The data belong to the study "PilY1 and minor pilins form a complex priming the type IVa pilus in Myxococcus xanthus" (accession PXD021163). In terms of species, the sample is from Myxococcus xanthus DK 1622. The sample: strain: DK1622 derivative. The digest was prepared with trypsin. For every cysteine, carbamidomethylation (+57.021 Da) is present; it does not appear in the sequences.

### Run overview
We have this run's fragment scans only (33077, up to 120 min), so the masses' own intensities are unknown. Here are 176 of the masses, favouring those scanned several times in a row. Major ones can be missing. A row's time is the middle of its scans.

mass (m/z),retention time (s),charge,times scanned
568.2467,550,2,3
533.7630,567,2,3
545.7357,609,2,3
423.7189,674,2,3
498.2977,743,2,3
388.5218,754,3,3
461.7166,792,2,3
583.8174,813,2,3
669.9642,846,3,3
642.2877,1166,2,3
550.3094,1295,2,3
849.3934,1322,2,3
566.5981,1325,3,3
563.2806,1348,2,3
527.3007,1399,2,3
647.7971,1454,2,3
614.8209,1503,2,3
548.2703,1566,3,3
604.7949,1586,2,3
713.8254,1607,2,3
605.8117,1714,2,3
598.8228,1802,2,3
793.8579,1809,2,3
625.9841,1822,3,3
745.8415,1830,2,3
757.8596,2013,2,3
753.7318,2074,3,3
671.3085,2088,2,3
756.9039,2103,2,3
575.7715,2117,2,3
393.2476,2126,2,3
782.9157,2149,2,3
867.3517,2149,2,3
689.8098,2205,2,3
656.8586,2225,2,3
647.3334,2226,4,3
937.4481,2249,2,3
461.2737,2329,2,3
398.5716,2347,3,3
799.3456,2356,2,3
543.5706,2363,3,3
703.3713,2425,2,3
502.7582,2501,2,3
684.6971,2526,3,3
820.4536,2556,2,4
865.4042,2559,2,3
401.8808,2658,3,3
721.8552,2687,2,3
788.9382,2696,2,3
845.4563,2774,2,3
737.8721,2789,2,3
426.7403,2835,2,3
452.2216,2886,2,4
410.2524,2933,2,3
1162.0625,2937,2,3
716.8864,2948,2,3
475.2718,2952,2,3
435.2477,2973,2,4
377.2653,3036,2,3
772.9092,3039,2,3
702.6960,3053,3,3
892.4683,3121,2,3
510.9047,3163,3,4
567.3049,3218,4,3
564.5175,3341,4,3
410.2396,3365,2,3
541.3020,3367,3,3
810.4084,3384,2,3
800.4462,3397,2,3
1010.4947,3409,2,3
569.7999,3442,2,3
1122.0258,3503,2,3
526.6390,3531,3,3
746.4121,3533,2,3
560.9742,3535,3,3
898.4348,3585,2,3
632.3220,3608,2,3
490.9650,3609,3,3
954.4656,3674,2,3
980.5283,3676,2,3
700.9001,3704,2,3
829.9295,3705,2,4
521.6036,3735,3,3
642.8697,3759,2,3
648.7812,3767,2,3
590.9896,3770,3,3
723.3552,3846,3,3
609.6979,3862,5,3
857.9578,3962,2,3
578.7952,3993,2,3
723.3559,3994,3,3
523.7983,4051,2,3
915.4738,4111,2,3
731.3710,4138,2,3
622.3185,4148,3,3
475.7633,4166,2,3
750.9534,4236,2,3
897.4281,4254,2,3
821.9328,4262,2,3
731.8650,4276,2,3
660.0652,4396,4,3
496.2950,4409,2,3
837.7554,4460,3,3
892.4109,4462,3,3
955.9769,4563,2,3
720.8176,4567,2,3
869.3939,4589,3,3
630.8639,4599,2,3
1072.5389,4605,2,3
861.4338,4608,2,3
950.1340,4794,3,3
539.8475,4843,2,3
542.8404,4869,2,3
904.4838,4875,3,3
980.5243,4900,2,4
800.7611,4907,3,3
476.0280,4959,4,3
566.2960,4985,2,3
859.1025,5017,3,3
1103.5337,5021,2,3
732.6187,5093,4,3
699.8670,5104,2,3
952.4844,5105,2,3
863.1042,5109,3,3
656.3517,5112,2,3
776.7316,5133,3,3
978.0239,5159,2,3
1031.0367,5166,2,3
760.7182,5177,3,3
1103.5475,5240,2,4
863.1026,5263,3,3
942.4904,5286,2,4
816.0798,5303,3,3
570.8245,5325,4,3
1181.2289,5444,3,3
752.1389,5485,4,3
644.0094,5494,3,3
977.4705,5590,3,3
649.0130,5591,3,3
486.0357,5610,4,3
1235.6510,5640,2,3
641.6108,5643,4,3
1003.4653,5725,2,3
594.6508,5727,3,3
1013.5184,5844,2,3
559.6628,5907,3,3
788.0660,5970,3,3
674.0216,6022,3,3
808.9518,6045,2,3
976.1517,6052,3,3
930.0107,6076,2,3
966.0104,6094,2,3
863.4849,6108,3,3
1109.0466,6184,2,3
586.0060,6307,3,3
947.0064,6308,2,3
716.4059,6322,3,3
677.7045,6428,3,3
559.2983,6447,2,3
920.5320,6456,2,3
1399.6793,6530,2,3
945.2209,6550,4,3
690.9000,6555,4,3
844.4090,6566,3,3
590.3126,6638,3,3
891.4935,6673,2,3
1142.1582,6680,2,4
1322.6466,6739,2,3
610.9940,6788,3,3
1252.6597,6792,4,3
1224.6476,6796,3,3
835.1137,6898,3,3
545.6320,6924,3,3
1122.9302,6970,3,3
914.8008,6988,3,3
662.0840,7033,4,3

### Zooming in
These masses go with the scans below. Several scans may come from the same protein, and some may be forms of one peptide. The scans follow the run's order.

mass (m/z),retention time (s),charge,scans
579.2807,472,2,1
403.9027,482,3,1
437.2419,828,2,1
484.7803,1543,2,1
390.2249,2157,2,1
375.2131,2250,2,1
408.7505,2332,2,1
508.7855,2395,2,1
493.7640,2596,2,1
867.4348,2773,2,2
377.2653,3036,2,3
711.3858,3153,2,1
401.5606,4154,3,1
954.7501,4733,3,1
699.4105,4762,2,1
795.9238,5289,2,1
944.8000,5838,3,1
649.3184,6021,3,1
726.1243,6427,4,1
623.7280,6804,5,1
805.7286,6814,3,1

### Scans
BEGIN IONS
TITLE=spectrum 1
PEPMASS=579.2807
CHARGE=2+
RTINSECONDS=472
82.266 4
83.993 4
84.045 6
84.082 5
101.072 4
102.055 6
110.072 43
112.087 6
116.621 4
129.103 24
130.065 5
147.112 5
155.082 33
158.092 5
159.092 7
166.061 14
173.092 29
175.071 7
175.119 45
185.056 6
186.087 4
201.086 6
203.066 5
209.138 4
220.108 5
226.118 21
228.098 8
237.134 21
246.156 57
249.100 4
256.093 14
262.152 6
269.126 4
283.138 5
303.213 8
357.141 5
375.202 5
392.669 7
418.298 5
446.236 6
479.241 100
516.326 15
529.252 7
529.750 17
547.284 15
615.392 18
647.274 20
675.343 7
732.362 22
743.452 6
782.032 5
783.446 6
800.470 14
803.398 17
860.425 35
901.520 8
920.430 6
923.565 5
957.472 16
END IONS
Peak labels:
- 175.12: y1
- 375.20: y3
- 446.24: y4
- 547.28: y5
- 675.34: y6
- 732.36: y7
- 803.40: y8
- 860.43: y9
- 957.47: y10
- 479.24: y10++
- 201.09: b2
- 158.09: y1-NH3
- 173.09: a2
- 186.09: internal GAG
- 226.12: internal PGA
- 283.14: internal PGAG
- 84.05: imm. E-H2O
- 101.07: imm. Q
- 102.06: imm. E
- 112.09: imm. R-NH3
Match: AEPGAGQTAAER
Confidence in the match: 99%

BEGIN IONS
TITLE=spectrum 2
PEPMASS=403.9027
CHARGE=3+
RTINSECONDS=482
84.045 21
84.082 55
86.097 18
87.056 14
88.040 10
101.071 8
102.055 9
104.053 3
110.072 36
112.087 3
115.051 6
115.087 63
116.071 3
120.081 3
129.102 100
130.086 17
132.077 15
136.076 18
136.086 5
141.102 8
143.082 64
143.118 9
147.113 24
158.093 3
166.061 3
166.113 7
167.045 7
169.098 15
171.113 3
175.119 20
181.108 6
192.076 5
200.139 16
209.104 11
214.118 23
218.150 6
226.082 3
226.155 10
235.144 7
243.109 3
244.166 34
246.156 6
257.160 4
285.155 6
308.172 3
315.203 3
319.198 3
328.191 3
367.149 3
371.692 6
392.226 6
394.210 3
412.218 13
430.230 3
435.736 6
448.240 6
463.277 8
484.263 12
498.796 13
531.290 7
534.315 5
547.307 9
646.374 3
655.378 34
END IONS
Peak labels:
- 147.11: y1
- 244.17: y2
- 315.20: y3
- 655.38: y7
- 328.19: y7++
- 463.28: y10++
- 498.80: y11++
- 534.32: y12++
- 143.08: b2
- 214.12: b3
- 285.16: b4
- 129.10: y1-H2O
- 130.09: y1-NH3
- 226.16: y2-H2O
- 235.14: y5-H2O++
- 115.09: a2
- 257.16: a4
- 412.22: internal PATAA
- 84.08: imm. K-NH3
Match: AAAAAAKPATAAPK
Confidence in the match: 90%
Probable co-eluting peptide: NQPSHVVETAK, charge 3, m/z 403.88; its peaks: y2 218.15, b2 243.11, y3 319.20, y4 448.24, y5 547.31, y6 646.37

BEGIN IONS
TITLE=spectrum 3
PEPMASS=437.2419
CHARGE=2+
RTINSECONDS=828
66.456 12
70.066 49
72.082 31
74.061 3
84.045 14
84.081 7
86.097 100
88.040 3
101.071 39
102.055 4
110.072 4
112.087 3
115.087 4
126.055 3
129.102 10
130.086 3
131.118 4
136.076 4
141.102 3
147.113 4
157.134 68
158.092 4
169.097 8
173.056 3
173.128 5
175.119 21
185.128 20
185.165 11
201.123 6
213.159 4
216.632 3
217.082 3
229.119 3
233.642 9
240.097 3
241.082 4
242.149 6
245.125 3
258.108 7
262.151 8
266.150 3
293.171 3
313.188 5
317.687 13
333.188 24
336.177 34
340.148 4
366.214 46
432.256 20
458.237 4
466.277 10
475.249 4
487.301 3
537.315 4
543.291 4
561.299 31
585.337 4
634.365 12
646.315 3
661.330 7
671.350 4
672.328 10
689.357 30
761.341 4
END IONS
Peak labels:
- 175.12: y1
- 262.15: y2
- 333.19: y3
- 432.26: y4
- 216.63: y4++
- 561.30: y5
- 689.36: y6
- 185.13: b2
- 313.19: b3
- 158.09: y1-NH3
- 245.13: y2-NH3
- 543.29: y5-H2O
- 671.35: y6-H2O
- 672.33: y6-NH3
- 336.18: y6-H2O++
- 157.13: a2
- 201.12: internal EV-CO
- 229.12: internal EV
- 240.10: internal QE-H2O
- 242.15: internal LQ
- 258.11: internal QE
- 72.08: imm. V
- 84.05: imm. E-H2O
- 86.10: imm. L/I
- 101.07: imm. Q
- 102.06: imm. E
- 112.09: imm. R-NH3
Match: ALQEVASR
Confidence in the match: 99%

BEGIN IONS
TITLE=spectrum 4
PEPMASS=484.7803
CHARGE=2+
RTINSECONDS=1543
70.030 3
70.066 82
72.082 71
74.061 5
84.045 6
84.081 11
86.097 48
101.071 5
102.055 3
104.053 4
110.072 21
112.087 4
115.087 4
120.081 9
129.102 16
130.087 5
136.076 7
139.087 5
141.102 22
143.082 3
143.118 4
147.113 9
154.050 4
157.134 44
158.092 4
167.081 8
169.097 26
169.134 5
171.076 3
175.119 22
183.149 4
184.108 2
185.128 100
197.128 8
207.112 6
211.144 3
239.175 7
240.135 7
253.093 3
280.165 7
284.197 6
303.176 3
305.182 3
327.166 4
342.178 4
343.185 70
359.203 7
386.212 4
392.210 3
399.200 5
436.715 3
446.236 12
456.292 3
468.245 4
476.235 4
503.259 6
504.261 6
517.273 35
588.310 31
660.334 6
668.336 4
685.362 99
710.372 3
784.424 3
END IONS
Peak labels:
- 175.12: y1
- 359.20: y3
- 446.24: y4
- 517.27: y5
- 588.31: y6
- 685.36: y7
- 343.19: y7++
- 784.42: y8
- 185.13: b2
- 284.20: b3
- 158.09: y1-NH3
- 342.18: y3-NH3
- 668.34: y7-NH3
- 157.13: a2
- 115.09: internal AA-CO
- 141.10: internal PA-CO
- 143.08: internal AA
- 169.10: internal PA
- 169.13: internal VP-CO
- 197.13: internal VP
- 240.14: internal PAA
- 327.17: internal PAAS
- 70.07: imm. P
- 72.08: imm. V
- 86.10: imm. L/I
- 112.09: imm. R-NH3
Match: ALVPAASPSR
Confidence in the match: 99%

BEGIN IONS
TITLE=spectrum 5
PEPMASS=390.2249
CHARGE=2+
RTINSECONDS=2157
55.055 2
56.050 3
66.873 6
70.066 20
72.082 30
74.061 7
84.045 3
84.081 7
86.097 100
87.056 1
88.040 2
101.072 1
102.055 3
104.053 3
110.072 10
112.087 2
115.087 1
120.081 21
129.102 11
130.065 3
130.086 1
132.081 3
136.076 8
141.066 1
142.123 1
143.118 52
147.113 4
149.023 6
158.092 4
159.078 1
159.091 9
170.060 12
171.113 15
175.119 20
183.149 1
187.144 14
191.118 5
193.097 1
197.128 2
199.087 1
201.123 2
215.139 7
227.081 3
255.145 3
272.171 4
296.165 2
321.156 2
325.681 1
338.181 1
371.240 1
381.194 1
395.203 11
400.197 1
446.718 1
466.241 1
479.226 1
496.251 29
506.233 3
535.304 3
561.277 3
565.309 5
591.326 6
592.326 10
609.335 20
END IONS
Peak labels:
- 175.12: y1
- 338.18: y2
- 395.20: y3
- 496.25: y4
- 609.34: y5
- 171.11: b2
- 158.09: y1-NH3
- 321.16: y2-NH3
- 479.23: y4-NH3
- 591.33: y5-H2O
- 296.17: y5-H2O++
- 143.12: a2
- 141.07: internal TG-H2O
- 159.08: internal TG
- 187.14: internal LT-CO
- 197.13: internal LT-H2O
- 215.14: internal LT
- 74.06: imm. T
- 86.10: imm. L/I
- 112.09: imm. R-NH3
- 136.08: imm. Y
Match: GLLTGYR
Confidence in the match: 99%

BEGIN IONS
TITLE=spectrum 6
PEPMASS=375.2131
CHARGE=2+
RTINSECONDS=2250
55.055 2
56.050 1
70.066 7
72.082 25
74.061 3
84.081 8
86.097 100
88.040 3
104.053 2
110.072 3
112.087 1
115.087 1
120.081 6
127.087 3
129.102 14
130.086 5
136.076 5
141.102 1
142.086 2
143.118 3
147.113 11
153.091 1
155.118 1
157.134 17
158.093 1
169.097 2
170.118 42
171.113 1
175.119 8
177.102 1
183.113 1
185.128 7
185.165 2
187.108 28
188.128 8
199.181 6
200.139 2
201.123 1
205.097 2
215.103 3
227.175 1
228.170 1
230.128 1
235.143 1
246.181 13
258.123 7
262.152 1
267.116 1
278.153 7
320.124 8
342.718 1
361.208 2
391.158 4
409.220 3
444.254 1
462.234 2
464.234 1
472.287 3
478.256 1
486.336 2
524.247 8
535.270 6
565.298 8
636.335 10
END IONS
Peak labels:
- 147.11: y1
- 246.18: y2
- 361.21: y3
- 565.30: y5
- 636.34: y6
- 185.13: b2
- 129.10: y1-H2O
- 130.09: y1-NH3
- 228.17: y2-H2O
- 157.13: a2
- 177.10: internal GF-CO
- 187.11: internal DV-CO
- 205.10: internal GF
- 215.10: internal DV
- 320.12: internal GFD
- 72.08: imm. V
- 84.08: imm. K-NH3
- 86.10: imm. L/I
- 88.04: imm. D
- 120.08: imm. F
Match: LAGFDVK
Confidence in the match: 99%

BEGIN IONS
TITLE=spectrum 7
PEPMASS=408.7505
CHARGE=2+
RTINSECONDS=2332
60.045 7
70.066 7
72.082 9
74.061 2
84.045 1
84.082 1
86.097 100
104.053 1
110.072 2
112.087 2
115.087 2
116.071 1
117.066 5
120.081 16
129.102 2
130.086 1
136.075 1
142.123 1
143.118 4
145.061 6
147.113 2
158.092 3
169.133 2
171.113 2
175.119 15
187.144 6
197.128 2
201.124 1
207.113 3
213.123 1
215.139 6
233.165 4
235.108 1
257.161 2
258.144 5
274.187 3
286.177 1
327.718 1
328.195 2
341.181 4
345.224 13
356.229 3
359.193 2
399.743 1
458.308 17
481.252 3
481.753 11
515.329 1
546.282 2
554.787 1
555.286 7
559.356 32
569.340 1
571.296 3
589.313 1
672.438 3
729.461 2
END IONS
Peak labels:
- 175.12: y1
- 274.19: y2
- 345.22: y3
- 458.31: y4
- 559.36: y5
- 672.44: y6
- 729.46: y7
- 145.06: b2
- 258.14: b3
- 359.19: b4
- 158.09: y1-NH3
- 257.16: y2-NH3
- 328.20: y3-NH3
- 327.72: y6-H2O++
- 356.23: y7-H2O++
- 341.18: b4-H2O
- 60.05: a1
- 117.07: a2
- 399.74: p-H2O++
- 143.12: internal GL-CO
- 171.11: internal GL
- 187.14: internal LT-CO
- 197.13: internal LT-H2O
- 215.14: internal LT
- 286.18: internal TIA
- 72.08: imm. V
- 74.06: imm. T
- 86.10: imm. L/I
- 112.09: imm. R-NH3
Match: SGLTIAVR
Confidence in the match: 99%

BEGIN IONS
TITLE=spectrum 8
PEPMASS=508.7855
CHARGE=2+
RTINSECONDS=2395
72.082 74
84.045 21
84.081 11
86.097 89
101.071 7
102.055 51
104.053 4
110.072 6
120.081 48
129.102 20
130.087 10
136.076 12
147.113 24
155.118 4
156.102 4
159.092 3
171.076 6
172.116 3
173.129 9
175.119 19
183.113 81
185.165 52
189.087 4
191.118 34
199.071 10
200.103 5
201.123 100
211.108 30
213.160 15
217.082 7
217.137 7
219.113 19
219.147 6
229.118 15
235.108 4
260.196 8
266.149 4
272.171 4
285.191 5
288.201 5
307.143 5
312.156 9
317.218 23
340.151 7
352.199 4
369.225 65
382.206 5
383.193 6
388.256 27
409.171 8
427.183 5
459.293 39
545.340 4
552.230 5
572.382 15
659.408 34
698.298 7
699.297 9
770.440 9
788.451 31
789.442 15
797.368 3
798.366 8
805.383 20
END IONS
Peak labels:
- 147.11: y1
- 260.20: y2
- 317.22: y3
- 388.26: y4
- 459.29: y5
- 572.38: y6
- 659.41: y7
- 788.45: y8
- 229.12: b2
- 129.10: y1-H2O
- 130.09: y1-NH3
- 770.44: y8-H2O
- 211.11: b2-H2O
- 340.15: b3-H2O
- 427.18: b4-H2O
- 102.06: a1
- 201.12: a2
- 189.09: internal ES-CO
- 199.07: internal ES-H2O
- 200.10: internal AAG
- 217.08: internal ES
- 72.08: imm. V
- 84.05: imm. E-H2O
- 84.08: imm. K-NH3
- 86.10: imm. L/I
Match: EVESLAAGLK
Confidence in the match: 99%

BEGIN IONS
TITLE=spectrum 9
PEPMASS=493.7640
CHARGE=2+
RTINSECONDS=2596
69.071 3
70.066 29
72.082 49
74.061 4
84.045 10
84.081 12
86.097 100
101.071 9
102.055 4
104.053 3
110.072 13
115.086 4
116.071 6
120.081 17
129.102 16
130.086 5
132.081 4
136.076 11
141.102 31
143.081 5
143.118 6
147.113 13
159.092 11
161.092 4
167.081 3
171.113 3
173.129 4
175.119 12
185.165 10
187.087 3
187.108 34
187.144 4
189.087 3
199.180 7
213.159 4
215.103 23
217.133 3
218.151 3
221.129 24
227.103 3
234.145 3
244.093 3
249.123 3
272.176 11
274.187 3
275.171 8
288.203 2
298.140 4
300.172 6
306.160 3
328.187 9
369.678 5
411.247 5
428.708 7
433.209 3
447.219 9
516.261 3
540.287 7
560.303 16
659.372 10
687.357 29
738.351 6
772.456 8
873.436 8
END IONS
Peak labels:
- 175.12: y1
- 274.19: y2
- 411.25: y3
- 540.29: y4
- 687.36: y5
- 873.44: y6
- 300.17: b2
- 428.71: y6-NH3++
- 272.18: a2
- 72.08: imm. V
- 84.05: imm. E-H2O
- 86.10: imm. L/I
- 102.06: imm. E
- 110.07: imm. H
- 120.08: imm. F
- 159.09: imm. W
Match: IWFEHVR
Confidence in the match: 99%
Probable co-eluting peptide: DVLVIGDGAK, charge 2, m/z 493.78; its peaks: y1 147.11, b2 215.10, y2 218.15, y3 275.17, b3 328.19, y5 447.22, y6 560.30, y7 659.37, y8 772.46

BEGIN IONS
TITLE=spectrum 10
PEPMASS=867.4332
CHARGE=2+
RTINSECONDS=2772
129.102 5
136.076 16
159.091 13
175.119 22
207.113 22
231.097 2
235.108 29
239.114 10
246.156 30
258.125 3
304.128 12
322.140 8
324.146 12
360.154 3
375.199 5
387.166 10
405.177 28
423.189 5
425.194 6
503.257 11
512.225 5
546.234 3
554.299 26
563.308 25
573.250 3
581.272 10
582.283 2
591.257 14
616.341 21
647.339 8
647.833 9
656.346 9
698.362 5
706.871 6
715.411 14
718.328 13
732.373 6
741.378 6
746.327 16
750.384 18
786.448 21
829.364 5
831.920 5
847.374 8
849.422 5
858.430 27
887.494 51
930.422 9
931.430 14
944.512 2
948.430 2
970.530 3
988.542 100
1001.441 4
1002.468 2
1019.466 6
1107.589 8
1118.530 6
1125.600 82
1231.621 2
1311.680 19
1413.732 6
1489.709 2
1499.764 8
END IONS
Peak labels:
- 175.12: y1
- 246.16: y2
- 375.20: y3
- 503.26: y4
- 616.34: y5
- 715.41: y6
- 786.45: y7
- 887.49: y8
- 988.54: y9
- 1125.60: y10
- 563.31: y10++
- 1311.68: y11
- 656.35: y11++
- 706.87: y12++
- 1499.76: y13
- 750.38: y13++
- 831.92: y14++
- 235.11: b2
- 322.14: b3
- 423.19: b4
- 746.33: b6
- 847.37: b7
- 948.43: b8
- 1019.47: b9
- 1118.53: b10
- 1231.62: b11
- 970.53: y9-H2O
- 1107.59: y10-H2O
- 554.30: y10-H2O++
- 647.34: y11-H2O++
- 647.83: y11-NH3++
- 698.36: y12-NH3++
- 741.38: y13-H2O++
- 304.13: b3-H2O
- 405.18: b4-H2O
- 591.26: b5-H2O
- 829.36: b7-H2O
- 930.42: b8-H2O
- 1001.44: b9-H2O
- 207.11: a2
- 718.33: a6
- 858.43: p-H2O++
- 239.11: internal HT
- 324.15: internal WH
- 425.19: internal TWH
- 512.23: internal STWH
- 136.08: imm. Y
- 159.09: imm. W
Match: AYSTWHTTAVLQEAR
Confidence in the match: 99%

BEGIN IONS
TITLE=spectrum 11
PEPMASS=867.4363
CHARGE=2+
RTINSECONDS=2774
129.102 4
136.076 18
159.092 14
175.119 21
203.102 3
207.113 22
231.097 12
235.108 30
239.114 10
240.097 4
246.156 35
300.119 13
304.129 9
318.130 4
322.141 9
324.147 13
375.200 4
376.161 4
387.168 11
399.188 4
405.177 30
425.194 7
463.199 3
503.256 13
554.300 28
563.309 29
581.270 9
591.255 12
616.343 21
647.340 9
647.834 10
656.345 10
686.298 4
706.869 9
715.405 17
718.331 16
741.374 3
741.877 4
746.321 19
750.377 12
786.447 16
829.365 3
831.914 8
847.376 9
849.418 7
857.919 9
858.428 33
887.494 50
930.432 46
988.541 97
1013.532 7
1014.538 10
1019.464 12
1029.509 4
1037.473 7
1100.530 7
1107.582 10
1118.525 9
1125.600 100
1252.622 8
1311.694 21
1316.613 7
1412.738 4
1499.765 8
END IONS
The same precursor as scan 10 and at about the same time. Recurring here: scan 10's y10, y10++, y11, y11++, y12++, y13, y13++ and y14++.
Peak labels:
- 175.12: y1
- 246.16: y2
- 375.20: y3
- 503.26: y4
- 616.34: y5
- 715.41: y6
- 786.45: y7
- 887.49: y8
- 988.54: y9
- 1125.60: y10
- 563.31: y10++
- 1311.69: y11
- 656.35: y11++
- 1412.74: y12
- 706.87: y12++
- 1499.77: y13
- 750.38: y13++
- 831.91: y14++
- 235.11: b2
- 322.14: b3
- 746.32: b6
- 847.38: b7
- 1019.46: b9
- 1118.53: b10
- 1107.58: y10-H2O
- 554.30: y10-H2O++
- 647.34: y11-H2O++
- 647.83: y11-NH3++
- 741.37: y13-H2O++
- 741.88: y13-NH3++
- 304.13: b3-H2O
- 405.18: b4-H2O
- 591.26: b5-H2O
- 829.37: b7-H2O
- 1100.53: b10-H2O
- 207.11: a2
- 718.33: a6
- 858.43: p-H2O++
- 203.10: internal TT
- 239.11: internal HT
- 324.15: internal WH
- 425.19: internal TWH
- 136.08: imm. Y
- 159.09: imm. W
Match: AYSTWHTTAVLQEAR
Confidence in the match: 99%

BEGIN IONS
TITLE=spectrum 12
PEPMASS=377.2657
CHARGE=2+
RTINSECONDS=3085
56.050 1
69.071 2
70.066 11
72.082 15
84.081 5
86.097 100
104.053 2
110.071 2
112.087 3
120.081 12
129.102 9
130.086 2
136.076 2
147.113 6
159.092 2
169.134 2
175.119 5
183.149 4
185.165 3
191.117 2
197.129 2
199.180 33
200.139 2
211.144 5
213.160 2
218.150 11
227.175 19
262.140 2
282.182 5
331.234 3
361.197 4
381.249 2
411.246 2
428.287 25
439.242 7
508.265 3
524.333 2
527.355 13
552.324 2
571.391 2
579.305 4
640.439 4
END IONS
Peak labels:
- 147.11: y1
- 218.15: y2
- 331.23: y3
- 428.29: y4
- 527.36: y5
- 640.44: y6
- 227.18: b2
- 129.10: y1-H2O
- 130.09: y1-NH3
- 200.14: y2-H2O
- 199.18: a2
- 169.13: internal VP-CO
- 183.15: internal PL-CO
- 185.17: internal LV-CO
- 197.13: internal VP
- 211.14: internal PL
- 213.16: internal LV
- 282.18: internal PLA
- 381.25: internal VPLA
- 70.07: imm. P
- 72.08: imm. V
- 84.08: imm. K-NH3
- 86.10: imm. L/I
Match: LLVPLAK
Confidence in the match: 99%

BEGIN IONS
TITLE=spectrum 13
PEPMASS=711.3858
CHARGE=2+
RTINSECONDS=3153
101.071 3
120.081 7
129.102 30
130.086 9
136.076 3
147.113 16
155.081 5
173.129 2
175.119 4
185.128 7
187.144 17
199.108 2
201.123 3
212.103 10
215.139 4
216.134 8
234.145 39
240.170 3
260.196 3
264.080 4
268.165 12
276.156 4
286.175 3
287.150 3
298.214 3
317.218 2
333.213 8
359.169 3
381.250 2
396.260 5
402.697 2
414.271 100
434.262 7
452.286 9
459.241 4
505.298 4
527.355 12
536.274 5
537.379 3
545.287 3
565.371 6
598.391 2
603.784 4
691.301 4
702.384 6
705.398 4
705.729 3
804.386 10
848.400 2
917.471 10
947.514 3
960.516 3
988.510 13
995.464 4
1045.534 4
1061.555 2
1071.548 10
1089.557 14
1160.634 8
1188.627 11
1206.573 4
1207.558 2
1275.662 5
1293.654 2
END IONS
Peak labels:
- 147.11: y1
- 234.15: y2
- 333.21: y3
- 434.26: y4
- 505.30: y5
- 691.30: b5
- 804.39: b6
- 402.70: b6++
- 917.47: b7
- 459.24: b7++
- 988.51: b8
- 1089.56: b9
- 545.29: b9++
- 1188.63: b10
- 1275.66: b11
- 129.10: y1-H2O
- 130.09: y1-NH3
- 216.13: y2-H2O
- 287.15: b2-NH3
- 1071.55: b9-H2O
- 536.27: b9-H2O++
- 960.52: a8
- 1160.63: a10
- 702.38: p-H2O++
- 268.17: internal LAT-H2O
- 286.18: internal LAT
- 298.21: internal LLA
- 120.08: imm. F
Match: FREEELLATVSK
Confidence in the match: 99%

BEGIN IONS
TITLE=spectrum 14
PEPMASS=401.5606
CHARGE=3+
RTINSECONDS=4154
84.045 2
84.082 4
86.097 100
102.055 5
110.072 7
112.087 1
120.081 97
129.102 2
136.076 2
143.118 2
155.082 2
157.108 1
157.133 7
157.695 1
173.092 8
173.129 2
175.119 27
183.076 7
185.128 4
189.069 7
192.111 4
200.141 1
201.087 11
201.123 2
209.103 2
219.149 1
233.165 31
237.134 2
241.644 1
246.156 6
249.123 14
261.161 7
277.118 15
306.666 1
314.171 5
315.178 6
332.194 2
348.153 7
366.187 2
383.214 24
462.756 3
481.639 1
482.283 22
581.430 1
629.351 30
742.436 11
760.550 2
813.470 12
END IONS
Peak labels:
- 175.12: y1
- 246.16: y2
- 383.21: y3
- 192.11: y3++
- 482.28: y4
- 241.64: y4++
- 629.35: y5
- 315.18: y5++
- 742.44: y6
- 813.47: y7
- 261.16: b2
- 157.11: y1-H2O
- 366.19: y3-NH3
- 306.67: y5-NH3++
- 462.76: y8-H2O++
- 233.17: a2
- 157.13: internal AL-CO
- 173.09: internal EA-CO
- 183.08: internal EA-H2O
- 185.13: internal AL
- 201.09: internal EA
- 209.10: internal HA
- 237.13: internal VH
- 249.12: internal FE-CO
- 277.12: internal FE
- 314.17: internal EAL
- 332.19: internal ALF
- 348.15: internal FEA
- 84.05: imm. E-H2O
- 86.10: imm. L/I
- 102.06: imm. E
- 110.07: imm. H
- 112.09: imm. R-NH3
- 120.08: imm. F
Match: LFEALFVHAR
Confidence in the match: 99%

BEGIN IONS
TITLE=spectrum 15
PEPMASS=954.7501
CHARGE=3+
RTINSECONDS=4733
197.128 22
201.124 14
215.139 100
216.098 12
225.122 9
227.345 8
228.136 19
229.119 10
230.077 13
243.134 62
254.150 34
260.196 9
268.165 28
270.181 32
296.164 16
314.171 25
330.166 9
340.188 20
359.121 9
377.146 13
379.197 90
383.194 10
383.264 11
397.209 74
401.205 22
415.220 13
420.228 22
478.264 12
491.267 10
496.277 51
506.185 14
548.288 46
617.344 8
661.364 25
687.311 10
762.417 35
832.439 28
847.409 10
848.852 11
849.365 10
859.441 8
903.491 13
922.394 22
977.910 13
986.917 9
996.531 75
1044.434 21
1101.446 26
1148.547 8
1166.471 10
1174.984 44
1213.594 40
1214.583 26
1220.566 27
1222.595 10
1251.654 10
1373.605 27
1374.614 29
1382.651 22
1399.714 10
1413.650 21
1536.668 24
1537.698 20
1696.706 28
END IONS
Peak labels:
- 260.20: y2
- 420.23: y3
- 491.27: y4
- 548.29: y5
- 762.42: y7
- 996.53: y9
- 1213.59: y11
- 1373.61: y12
- 687.31: y12++
- 1536.67: y13
- 1696.71: y14
- 848.85: y14++
- 922.39: y15++
- 986.92: y16++
- 1044.43: y17++
- 1174.98: y19++
- 243.13: b2
- 314.17: b3
- 415.22: b4
- 661.36: b6
- 1101.45: b18++
- 977.91: y16-H2O++
- 1166.47: y19-NH3++
- 225.12: b2-H2O
- 296.16: b3-H2O
- 397.21: b4-H2O
- 496.28: b5-H2O
- 215.14: a2
- 201.12: internal TV
- 230.08: internal ND
- 359.12: internal NDE
- 377.15: internal FND
- 1374.61: y12 13C
Match: ELATVFNDEFCYCGCPHTLGACLK
Confidence in the match: 99%

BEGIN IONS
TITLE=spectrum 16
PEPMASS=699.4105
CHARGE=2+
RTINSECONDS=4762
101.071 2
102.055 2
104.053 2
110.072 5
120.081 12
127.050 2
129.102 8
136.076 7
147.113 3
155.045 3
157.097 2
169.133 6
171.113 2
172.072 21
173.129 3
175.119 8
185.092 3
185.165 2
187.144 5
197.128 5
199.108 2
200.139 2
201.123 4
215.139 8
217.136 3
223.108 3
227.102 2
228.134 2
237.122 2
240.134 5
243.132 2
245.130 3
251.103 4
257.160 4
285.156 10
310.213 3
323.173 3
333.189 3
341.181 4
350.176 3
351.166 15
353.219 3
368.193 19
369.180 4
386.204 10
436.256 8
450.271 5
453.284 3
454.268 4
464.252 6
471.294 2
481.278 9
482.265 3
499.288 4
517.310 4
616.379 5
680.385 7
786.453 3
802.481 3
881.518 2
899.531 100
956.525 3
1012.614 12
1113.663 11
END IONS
Peak labels:
- 175.12: y1
- 333.19: y3
- 517.31: y5
- 616.38: y6
- 802.48: y8
- 899.53: y9
- 450.27: y9++
- 1012.61: y10
- 1113.66: y11
- 172.07: b2
- 285.16: b3
- 386.20: b4
- 499.29: b5
- 155.05: b2-NH3
- 368.19: b4-H2O
- 369.18: b4-NH3
- 481.28: b5-H2O
- 482.27: b5-NH3
- 257.16: a3
- 471.29: a5
- 157.10: internal PS-CO
- 171.11: internal VA
- 173.13: internal LS-CO
- 185.09: internal PS
- 187.14: internal LT-CO
- 197.13: internal LT-H2O
- 200.14: internal NL-CO
- 201.12: internal LS
- 215.14: internal LT
- 228.13: internal NL
- 454.27: internal PSVVA
Match: GNLTLPSVVALSAR
Confidence in the match: 99%

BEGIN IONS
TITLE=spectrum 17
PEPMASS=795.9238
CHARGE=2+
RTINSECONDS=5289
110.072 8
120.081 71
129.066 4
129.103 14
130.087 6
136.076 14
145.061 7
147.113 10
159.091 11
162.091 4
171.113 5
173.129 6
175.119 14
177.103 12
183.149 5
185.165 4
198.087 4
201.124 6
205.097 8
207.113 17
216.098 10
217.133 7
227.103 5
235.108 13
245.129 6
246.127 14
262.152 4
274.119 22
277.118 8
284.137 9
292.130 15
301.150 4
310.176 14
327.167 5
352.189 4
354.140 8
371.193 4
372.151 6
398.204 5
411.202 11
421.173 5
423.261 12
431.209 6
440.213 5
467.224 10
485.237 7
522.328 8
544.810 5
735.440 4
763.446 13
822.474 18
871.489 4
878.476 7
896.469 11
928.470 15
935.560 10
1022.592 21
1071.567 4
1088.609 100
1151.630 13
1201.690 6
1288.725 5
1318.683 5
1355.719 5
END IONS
Peak labels:
- 175.12: y1
- 262.15: y2
- 763.45: y6
- 878.48: y7
- 1088.61: y9
- 544.81: y9++
- 1201.69: y10
- 1288.73: y11
- 145.06: b2
- 216.10: b3
- 198.09: b3-H2O
- 372.15: b5-H2O
- 485.24: b6-H2O
- 120.08: imm. F
Match: SGASSLPLDFQLISR
Confidence in the match: 90%
Probable co-eluting peptide: FSGFESLSNVVLYK, charge 2, m/z 795.41; its peaks: y1 147.11, b2 235.11, b3 292.13, y2 310.18, y3 423.26, y4 522.33, y6 735.44, y7 822.47, y8 935.56, y9 1022.59, y10 1151.63, y12 1355.72

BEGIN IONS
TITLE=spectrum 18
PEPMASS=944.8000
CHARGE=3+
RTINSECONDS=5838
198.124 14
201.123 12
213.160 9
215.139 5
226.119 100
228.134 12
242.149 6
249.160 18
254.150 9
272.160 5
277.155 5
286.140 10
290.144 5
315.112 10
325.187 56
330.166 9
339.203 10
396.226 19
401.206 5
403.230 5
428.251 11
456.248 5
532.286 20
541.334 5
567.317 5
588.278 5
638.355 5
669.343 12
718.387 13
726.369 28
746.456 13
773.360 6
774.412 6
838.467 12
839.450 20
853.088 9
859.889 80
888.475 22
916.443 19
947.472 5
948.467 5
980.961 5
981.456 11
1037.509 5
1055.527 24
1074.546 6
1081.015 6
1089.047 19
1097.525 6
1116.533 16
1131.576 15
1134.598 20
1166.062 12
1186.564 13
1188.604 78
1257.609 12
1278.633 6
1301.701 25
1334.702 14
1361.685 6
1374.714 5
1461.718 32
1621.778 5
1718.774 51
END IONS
Peak labels:
- 532.29: y5
- 669.34: y6
- 726.37: y7
- 839.45: y8
- 1055.53: y10
- 1186.56: y11
- 1257.61: y12
- 1718.77: y16
- 859.89: y16++
- 916.44: y17++
- 980.96: y18++
- 1037.51: y19++
- 1081.02: y20++
- 1116.53: y21++
- 1166.06: y22++
- 1278.63: y24++
- 277.16: b2
- 249.16: a2
- 254.15: internal ASL-H2O
- 272.16: internal ASL
- 315.11: internal PGC
- 325.19: internal PQV
- 330.17: internal SLE
- 339.20: internal LPQ
- 396.23: internal PQVA
- 401.21: internal ASLE
- 981.46: y18++ 13C
Match: YLPQVASLELPGCFAMSELGHGSNVR
Confidence in the match: 99%

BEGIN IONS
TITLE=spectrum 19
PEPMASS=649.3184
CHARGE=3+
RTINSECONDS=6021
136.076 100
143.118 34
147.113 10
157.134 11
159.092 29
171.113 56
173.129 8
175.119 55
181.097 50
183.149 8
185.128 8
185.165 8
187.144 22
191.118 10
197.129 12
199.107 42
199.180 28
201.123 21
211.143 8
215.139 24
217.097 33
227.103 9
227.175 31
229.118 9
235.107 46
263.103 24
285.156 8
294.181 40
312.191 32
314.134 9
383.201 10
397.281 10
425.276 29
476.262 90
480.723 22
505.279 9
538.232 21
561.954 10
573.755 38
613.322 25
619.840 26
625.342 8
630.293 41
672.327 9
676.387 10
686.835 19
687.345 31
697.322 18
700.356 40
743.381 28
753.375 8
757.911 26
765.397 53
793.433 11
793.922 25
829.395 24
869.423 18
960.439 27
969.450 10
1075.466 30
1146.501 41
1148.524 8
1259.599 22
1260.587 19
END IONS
Peak labels:
- 175.12: y1
- 476.26: y4
- 613.32: y5
- 700.36: y6
- 829.40: y7
- 960.44: y8
- 480.72: y8++
- 1075.47: y9
- 538.23: y9++
- 1146.50: y10
- 573.76: y10++
- 1259.60: y11
- 630.29: y11++
- 686.84: y12++
- 743.38: y13++
- 561.95: y15+++
- 263.10: b2
- 235.11: a2
- 294.18: internal PTL-H2O
- 312.19: internal PTL
- 314.13: internal DPT
- 425.28: internal PTLL
Match: FDPTLLLADMESHPGFR
Confidence in the match: 99%

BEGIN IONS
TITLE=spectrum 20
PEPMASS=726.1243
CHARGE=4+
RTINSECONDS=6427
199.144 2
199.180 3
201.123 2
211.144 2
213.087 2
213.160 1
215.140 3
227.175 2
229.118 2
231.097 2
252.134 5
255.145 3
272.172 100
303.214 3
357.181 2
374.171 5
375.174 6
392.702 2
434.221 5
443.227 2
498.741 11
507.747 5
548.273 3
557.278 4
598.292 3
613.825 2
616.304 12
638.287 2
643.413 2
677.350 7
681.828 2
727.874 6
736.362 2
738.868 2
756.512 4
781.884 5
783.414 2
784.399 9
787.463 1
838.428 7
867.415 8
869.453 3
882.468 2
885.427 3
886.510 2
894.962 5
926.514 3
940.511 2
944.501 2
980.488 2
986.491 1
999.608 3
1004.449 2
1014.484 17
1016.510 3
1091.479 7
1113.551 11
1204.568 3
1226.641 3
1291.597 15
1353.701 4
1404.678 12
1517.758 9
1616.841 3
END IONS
Peak labels:
- 272.17: y2
- 681.83: y11++
- 781.88: y13++
- 838.43: y14++
- 894.96: y15++
- 944.50: y16++
- 616.30: b6
- 357.18: b7++
- 784.40: b8
- 392.70: b8++
- 885.43: b9
- 443.23: b9++
- 1014.48: b10
- 507.75: b10++
- 1113.55: b11
- 557.28: b11++
- 1226.64: b12
- 613.83: b12++
- 255.15: y2-NH3
- 598.29: b6-H2O
- 434.22: b9-H2O++
- 498.74: b10-H2O++
- 548.27: b11-H2O++
- 986.49: a10
- 199.18: internal IL-CO
- 201.12: internal LS
- 213.09: internal DP
- 213.16: internal VI
- 227.18: internal IL
- 229.12: internal EV
- 231.10: internal TE
Match: RVSEGSPATEVILSLSTYYSAFRDPR
Confidence in the match: 90%

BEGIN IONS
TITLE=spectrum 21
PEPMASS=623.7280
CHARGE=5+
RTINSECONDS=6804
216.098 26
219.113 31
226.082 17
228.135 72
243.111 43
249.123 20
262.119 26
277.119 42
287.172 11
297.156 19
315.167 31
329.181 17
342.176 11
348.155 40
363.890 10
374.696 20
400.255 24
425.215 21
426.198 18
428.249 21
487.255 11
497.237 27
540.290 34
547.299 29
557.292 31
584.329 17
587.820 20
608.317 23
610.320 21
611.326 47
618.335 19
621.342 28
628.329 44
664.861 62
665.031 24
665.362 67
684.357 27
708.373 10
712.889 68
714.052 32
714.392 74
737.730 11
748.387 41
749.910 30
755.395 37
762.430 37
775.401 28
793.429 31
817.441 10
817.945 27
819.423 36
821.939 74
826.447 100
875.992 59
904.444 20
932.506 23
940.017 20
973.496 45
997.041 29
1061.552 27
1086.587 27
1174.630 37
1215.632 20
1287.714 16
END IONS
Peak labels:
- 540.29: y4
- 611.33: y5
- 748.39: y6
- 374.70: y6++
- 819.42: y7
- 932.51: y8
- 1061.55: y9
- 1174.63: y10
- 587.82: y10++
- 1287.71: y11
- 712.89: y12++
- 762.43: y13++
- 826.45: y14++
- 875.99: y15++
- 584.33: y15+++
- 940.02: y16++
- 997.04: y17++
- 665.03: y17+++
- 714.05: y18+++
- 737.73: y19+++
- 329.18: b4
- 428.25: b5
- 557.29: b6
- 628.33: b7
- 775.40: b8
- 904.44: b9
- 297.16: y5-H2O++
- 817.44: y14-H2O++
- 817.95: y14-NH3++
- 610.32: b7-H2O
- 400.26: a5
- 216.10: internal SAG
- 219.11: internal AF
- 243.11: internal NQ
- 249.12: internal FE-CO
- 262.12: internal FN
- 277.12: internal FE
- 315.17: internal SAGV
- 342.18: internal NQV
- 348.16: internal EAF
- 714.39: y18+++ 13C
Match: LSAGVEAFEAFNQVQVHLLELAHAHVER
Confidence in the match: 99%
Probable co-eluting peptide: GGLGSAVLELFAAHGLMAR, charge 3, m/z 624.01; its peaks: b3 228.14, y5 547.30, y6 684.36, y7 755.40, y10 1086.59, y11 1215.63

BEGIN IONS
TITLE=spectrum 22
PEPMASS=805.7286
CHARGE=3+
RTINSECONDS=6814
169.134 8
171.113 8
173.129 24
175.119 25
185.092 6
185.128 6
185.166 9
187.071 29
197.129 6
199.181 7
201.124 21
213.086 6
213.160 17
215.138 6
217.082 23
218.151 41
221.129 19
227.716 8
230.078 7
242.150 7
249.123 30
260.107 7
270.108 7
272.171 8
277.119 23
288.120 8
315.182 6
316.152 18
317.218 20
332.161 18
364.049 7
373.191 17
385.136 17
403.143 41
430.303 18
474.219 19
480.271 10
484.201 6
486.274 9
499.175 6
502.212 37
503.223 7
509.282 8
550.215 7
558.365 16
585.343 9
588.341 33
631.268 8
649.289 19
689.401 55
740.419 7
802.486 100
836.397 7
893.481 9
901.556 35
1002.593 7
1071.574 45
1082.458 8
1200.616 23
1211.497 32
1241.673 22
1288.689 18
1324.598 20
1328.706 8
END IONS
Peak labels:
- 218.15: y2
- 317.22: y3
- 430.30: y4
- 558.37: y5
- 689.40: y6
- 802.49: y7
- 901.56: y8
- 1002.59: y9
- 1288.69: y12
- 187.07: b2
- 288.12: b3
- 403.14: b4
- 502.21: b5
- 649.29: b6
- 201.12: y2-NH3
- 270.11: b3-H2O
- 385.14: b4-H2O
- 484.20: b5-H2O
- 631.27: b6-H2O
- 474.22: a5
- 171.11: internal VA
- 185.17: internal VL-CO
- 213.16: internal VL
- 217.08: internal DT
- 221.13: internal FT-CO
- 230.08: internal DN
- 242.15: internal QL
- 249.12: internal FT
- 260.11: internal MQ
- 277.12: internal FE
- 316.15: internal TDV
- 373.19: internal LMQ
- 486.27: internal LMQL
Match: ADTDVFTTFEGDNTVLMQLVAK
Confidence in the match: 99%

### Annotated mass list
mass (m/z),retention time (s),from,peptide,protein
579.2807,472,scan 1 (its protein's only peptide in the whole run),AEPGAGQTAAER,FHA domain protein (Q1D3F8) (rests on one peptide)
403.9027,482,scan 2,AAAAAAKPATAAPK,-
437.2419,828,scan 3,ALQEVASR,DnaK family protein (Q1D6Q3)
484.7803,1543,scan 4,ALVPAASPSR,acyl-CoA oxidase (Q1CYG7)
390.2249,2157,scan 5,GLLTGYR,acyl-CoA oxidase (Q1CYG7)
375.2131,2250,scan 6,LAGFDVK,DnaK family protein (Q1D6Q3)
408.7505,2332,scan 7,SGLTIAVR,acyl-CoA oxidase (Q1CYG7)
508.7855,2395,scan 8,EVESLAAGLK,acyl-CoA oxidase (Q1CYG7)
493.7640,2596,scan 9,IWFEHVR,acyl-CoA oxidase (Q1CYG7)
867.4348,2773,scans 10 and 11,AYSTWHTTAVLQEAR,acyl-CoA oxidase (Q1CYG7)
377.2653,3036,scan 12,LLVPLAK,acyl-CoA oxidase (Q1CYG7)
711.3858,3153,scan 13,FREEELLATVSK,acyl-CoA oxidase (Q1CYG7)
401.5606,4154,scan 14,LFEALFVHAR,Uncharacterized protein (Q1D4G7)
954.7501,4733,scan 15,ELATVFNDEFCYCGCPHTLGACLK,Thioredoxin domain protein (Q1D1X3)
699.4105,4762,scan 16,GNLTLPSVVALSAR,DnaK family protein (Q1D6Q3)
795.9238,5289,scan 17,SGASSLPLDFQLISR,Uncharacterized protein (Q1D4G7)
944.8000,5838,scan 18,YLPQVASLELPGCFAMSELGHGSNVR,acyl-CoA oxidase (Q1CYG7)
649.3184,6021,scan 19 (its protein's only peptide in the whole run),FDPTLLLADMESHPGFR,GMC oxidoreductase (Q1D5G8) (rests on one peptide)
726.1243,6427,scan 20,RVSEGSPATEVILSLSTYYSAFRDPR,Thioredoxin domain protein (Q1D1X3)
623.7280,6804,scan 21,LSAGVEAFEAFNQVQVHLLELAHAHVER,acyl-CoA oxidase (Q1CYG7)
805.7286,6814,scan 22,ADTDVFTTFEGDNTVLMQLVAK,acyl-CoA oxidase (Q1CYG7)

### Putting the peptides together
- Scans 3, 6 and 16: 3 peptides of DnaK family protein (MXAN_3474, Q1D6Q3). These scans cover residues 35-48, 163-169 and 504-511 of its 540 residues.
- Scans 4, 5, 7, 8, 9, 10, 11, 12, 13, 18, 21 and 22: 11 peptides of acyl-CoA oxidase (MXAN_6432, Q1CYG7). These scans cover residues 25-34, 158-183, 274-280, 334-341, 369-375, 400-424, 443-471, 521-532 and 538-565 of its 660 residues.
- Scans 14 and 17: 2 peptides of Uncharacterized protein (MXAN_4281, Q1D4G7). These scans cover residues 134-148 and 247-256 of its 467 residues.
- Scans 15 and 20: 2 peptides of Thioredoxin domain protein (MXAN_5197, Q1D1X3). These scans cover residues 25-48 and 66-91 of its 272 residues.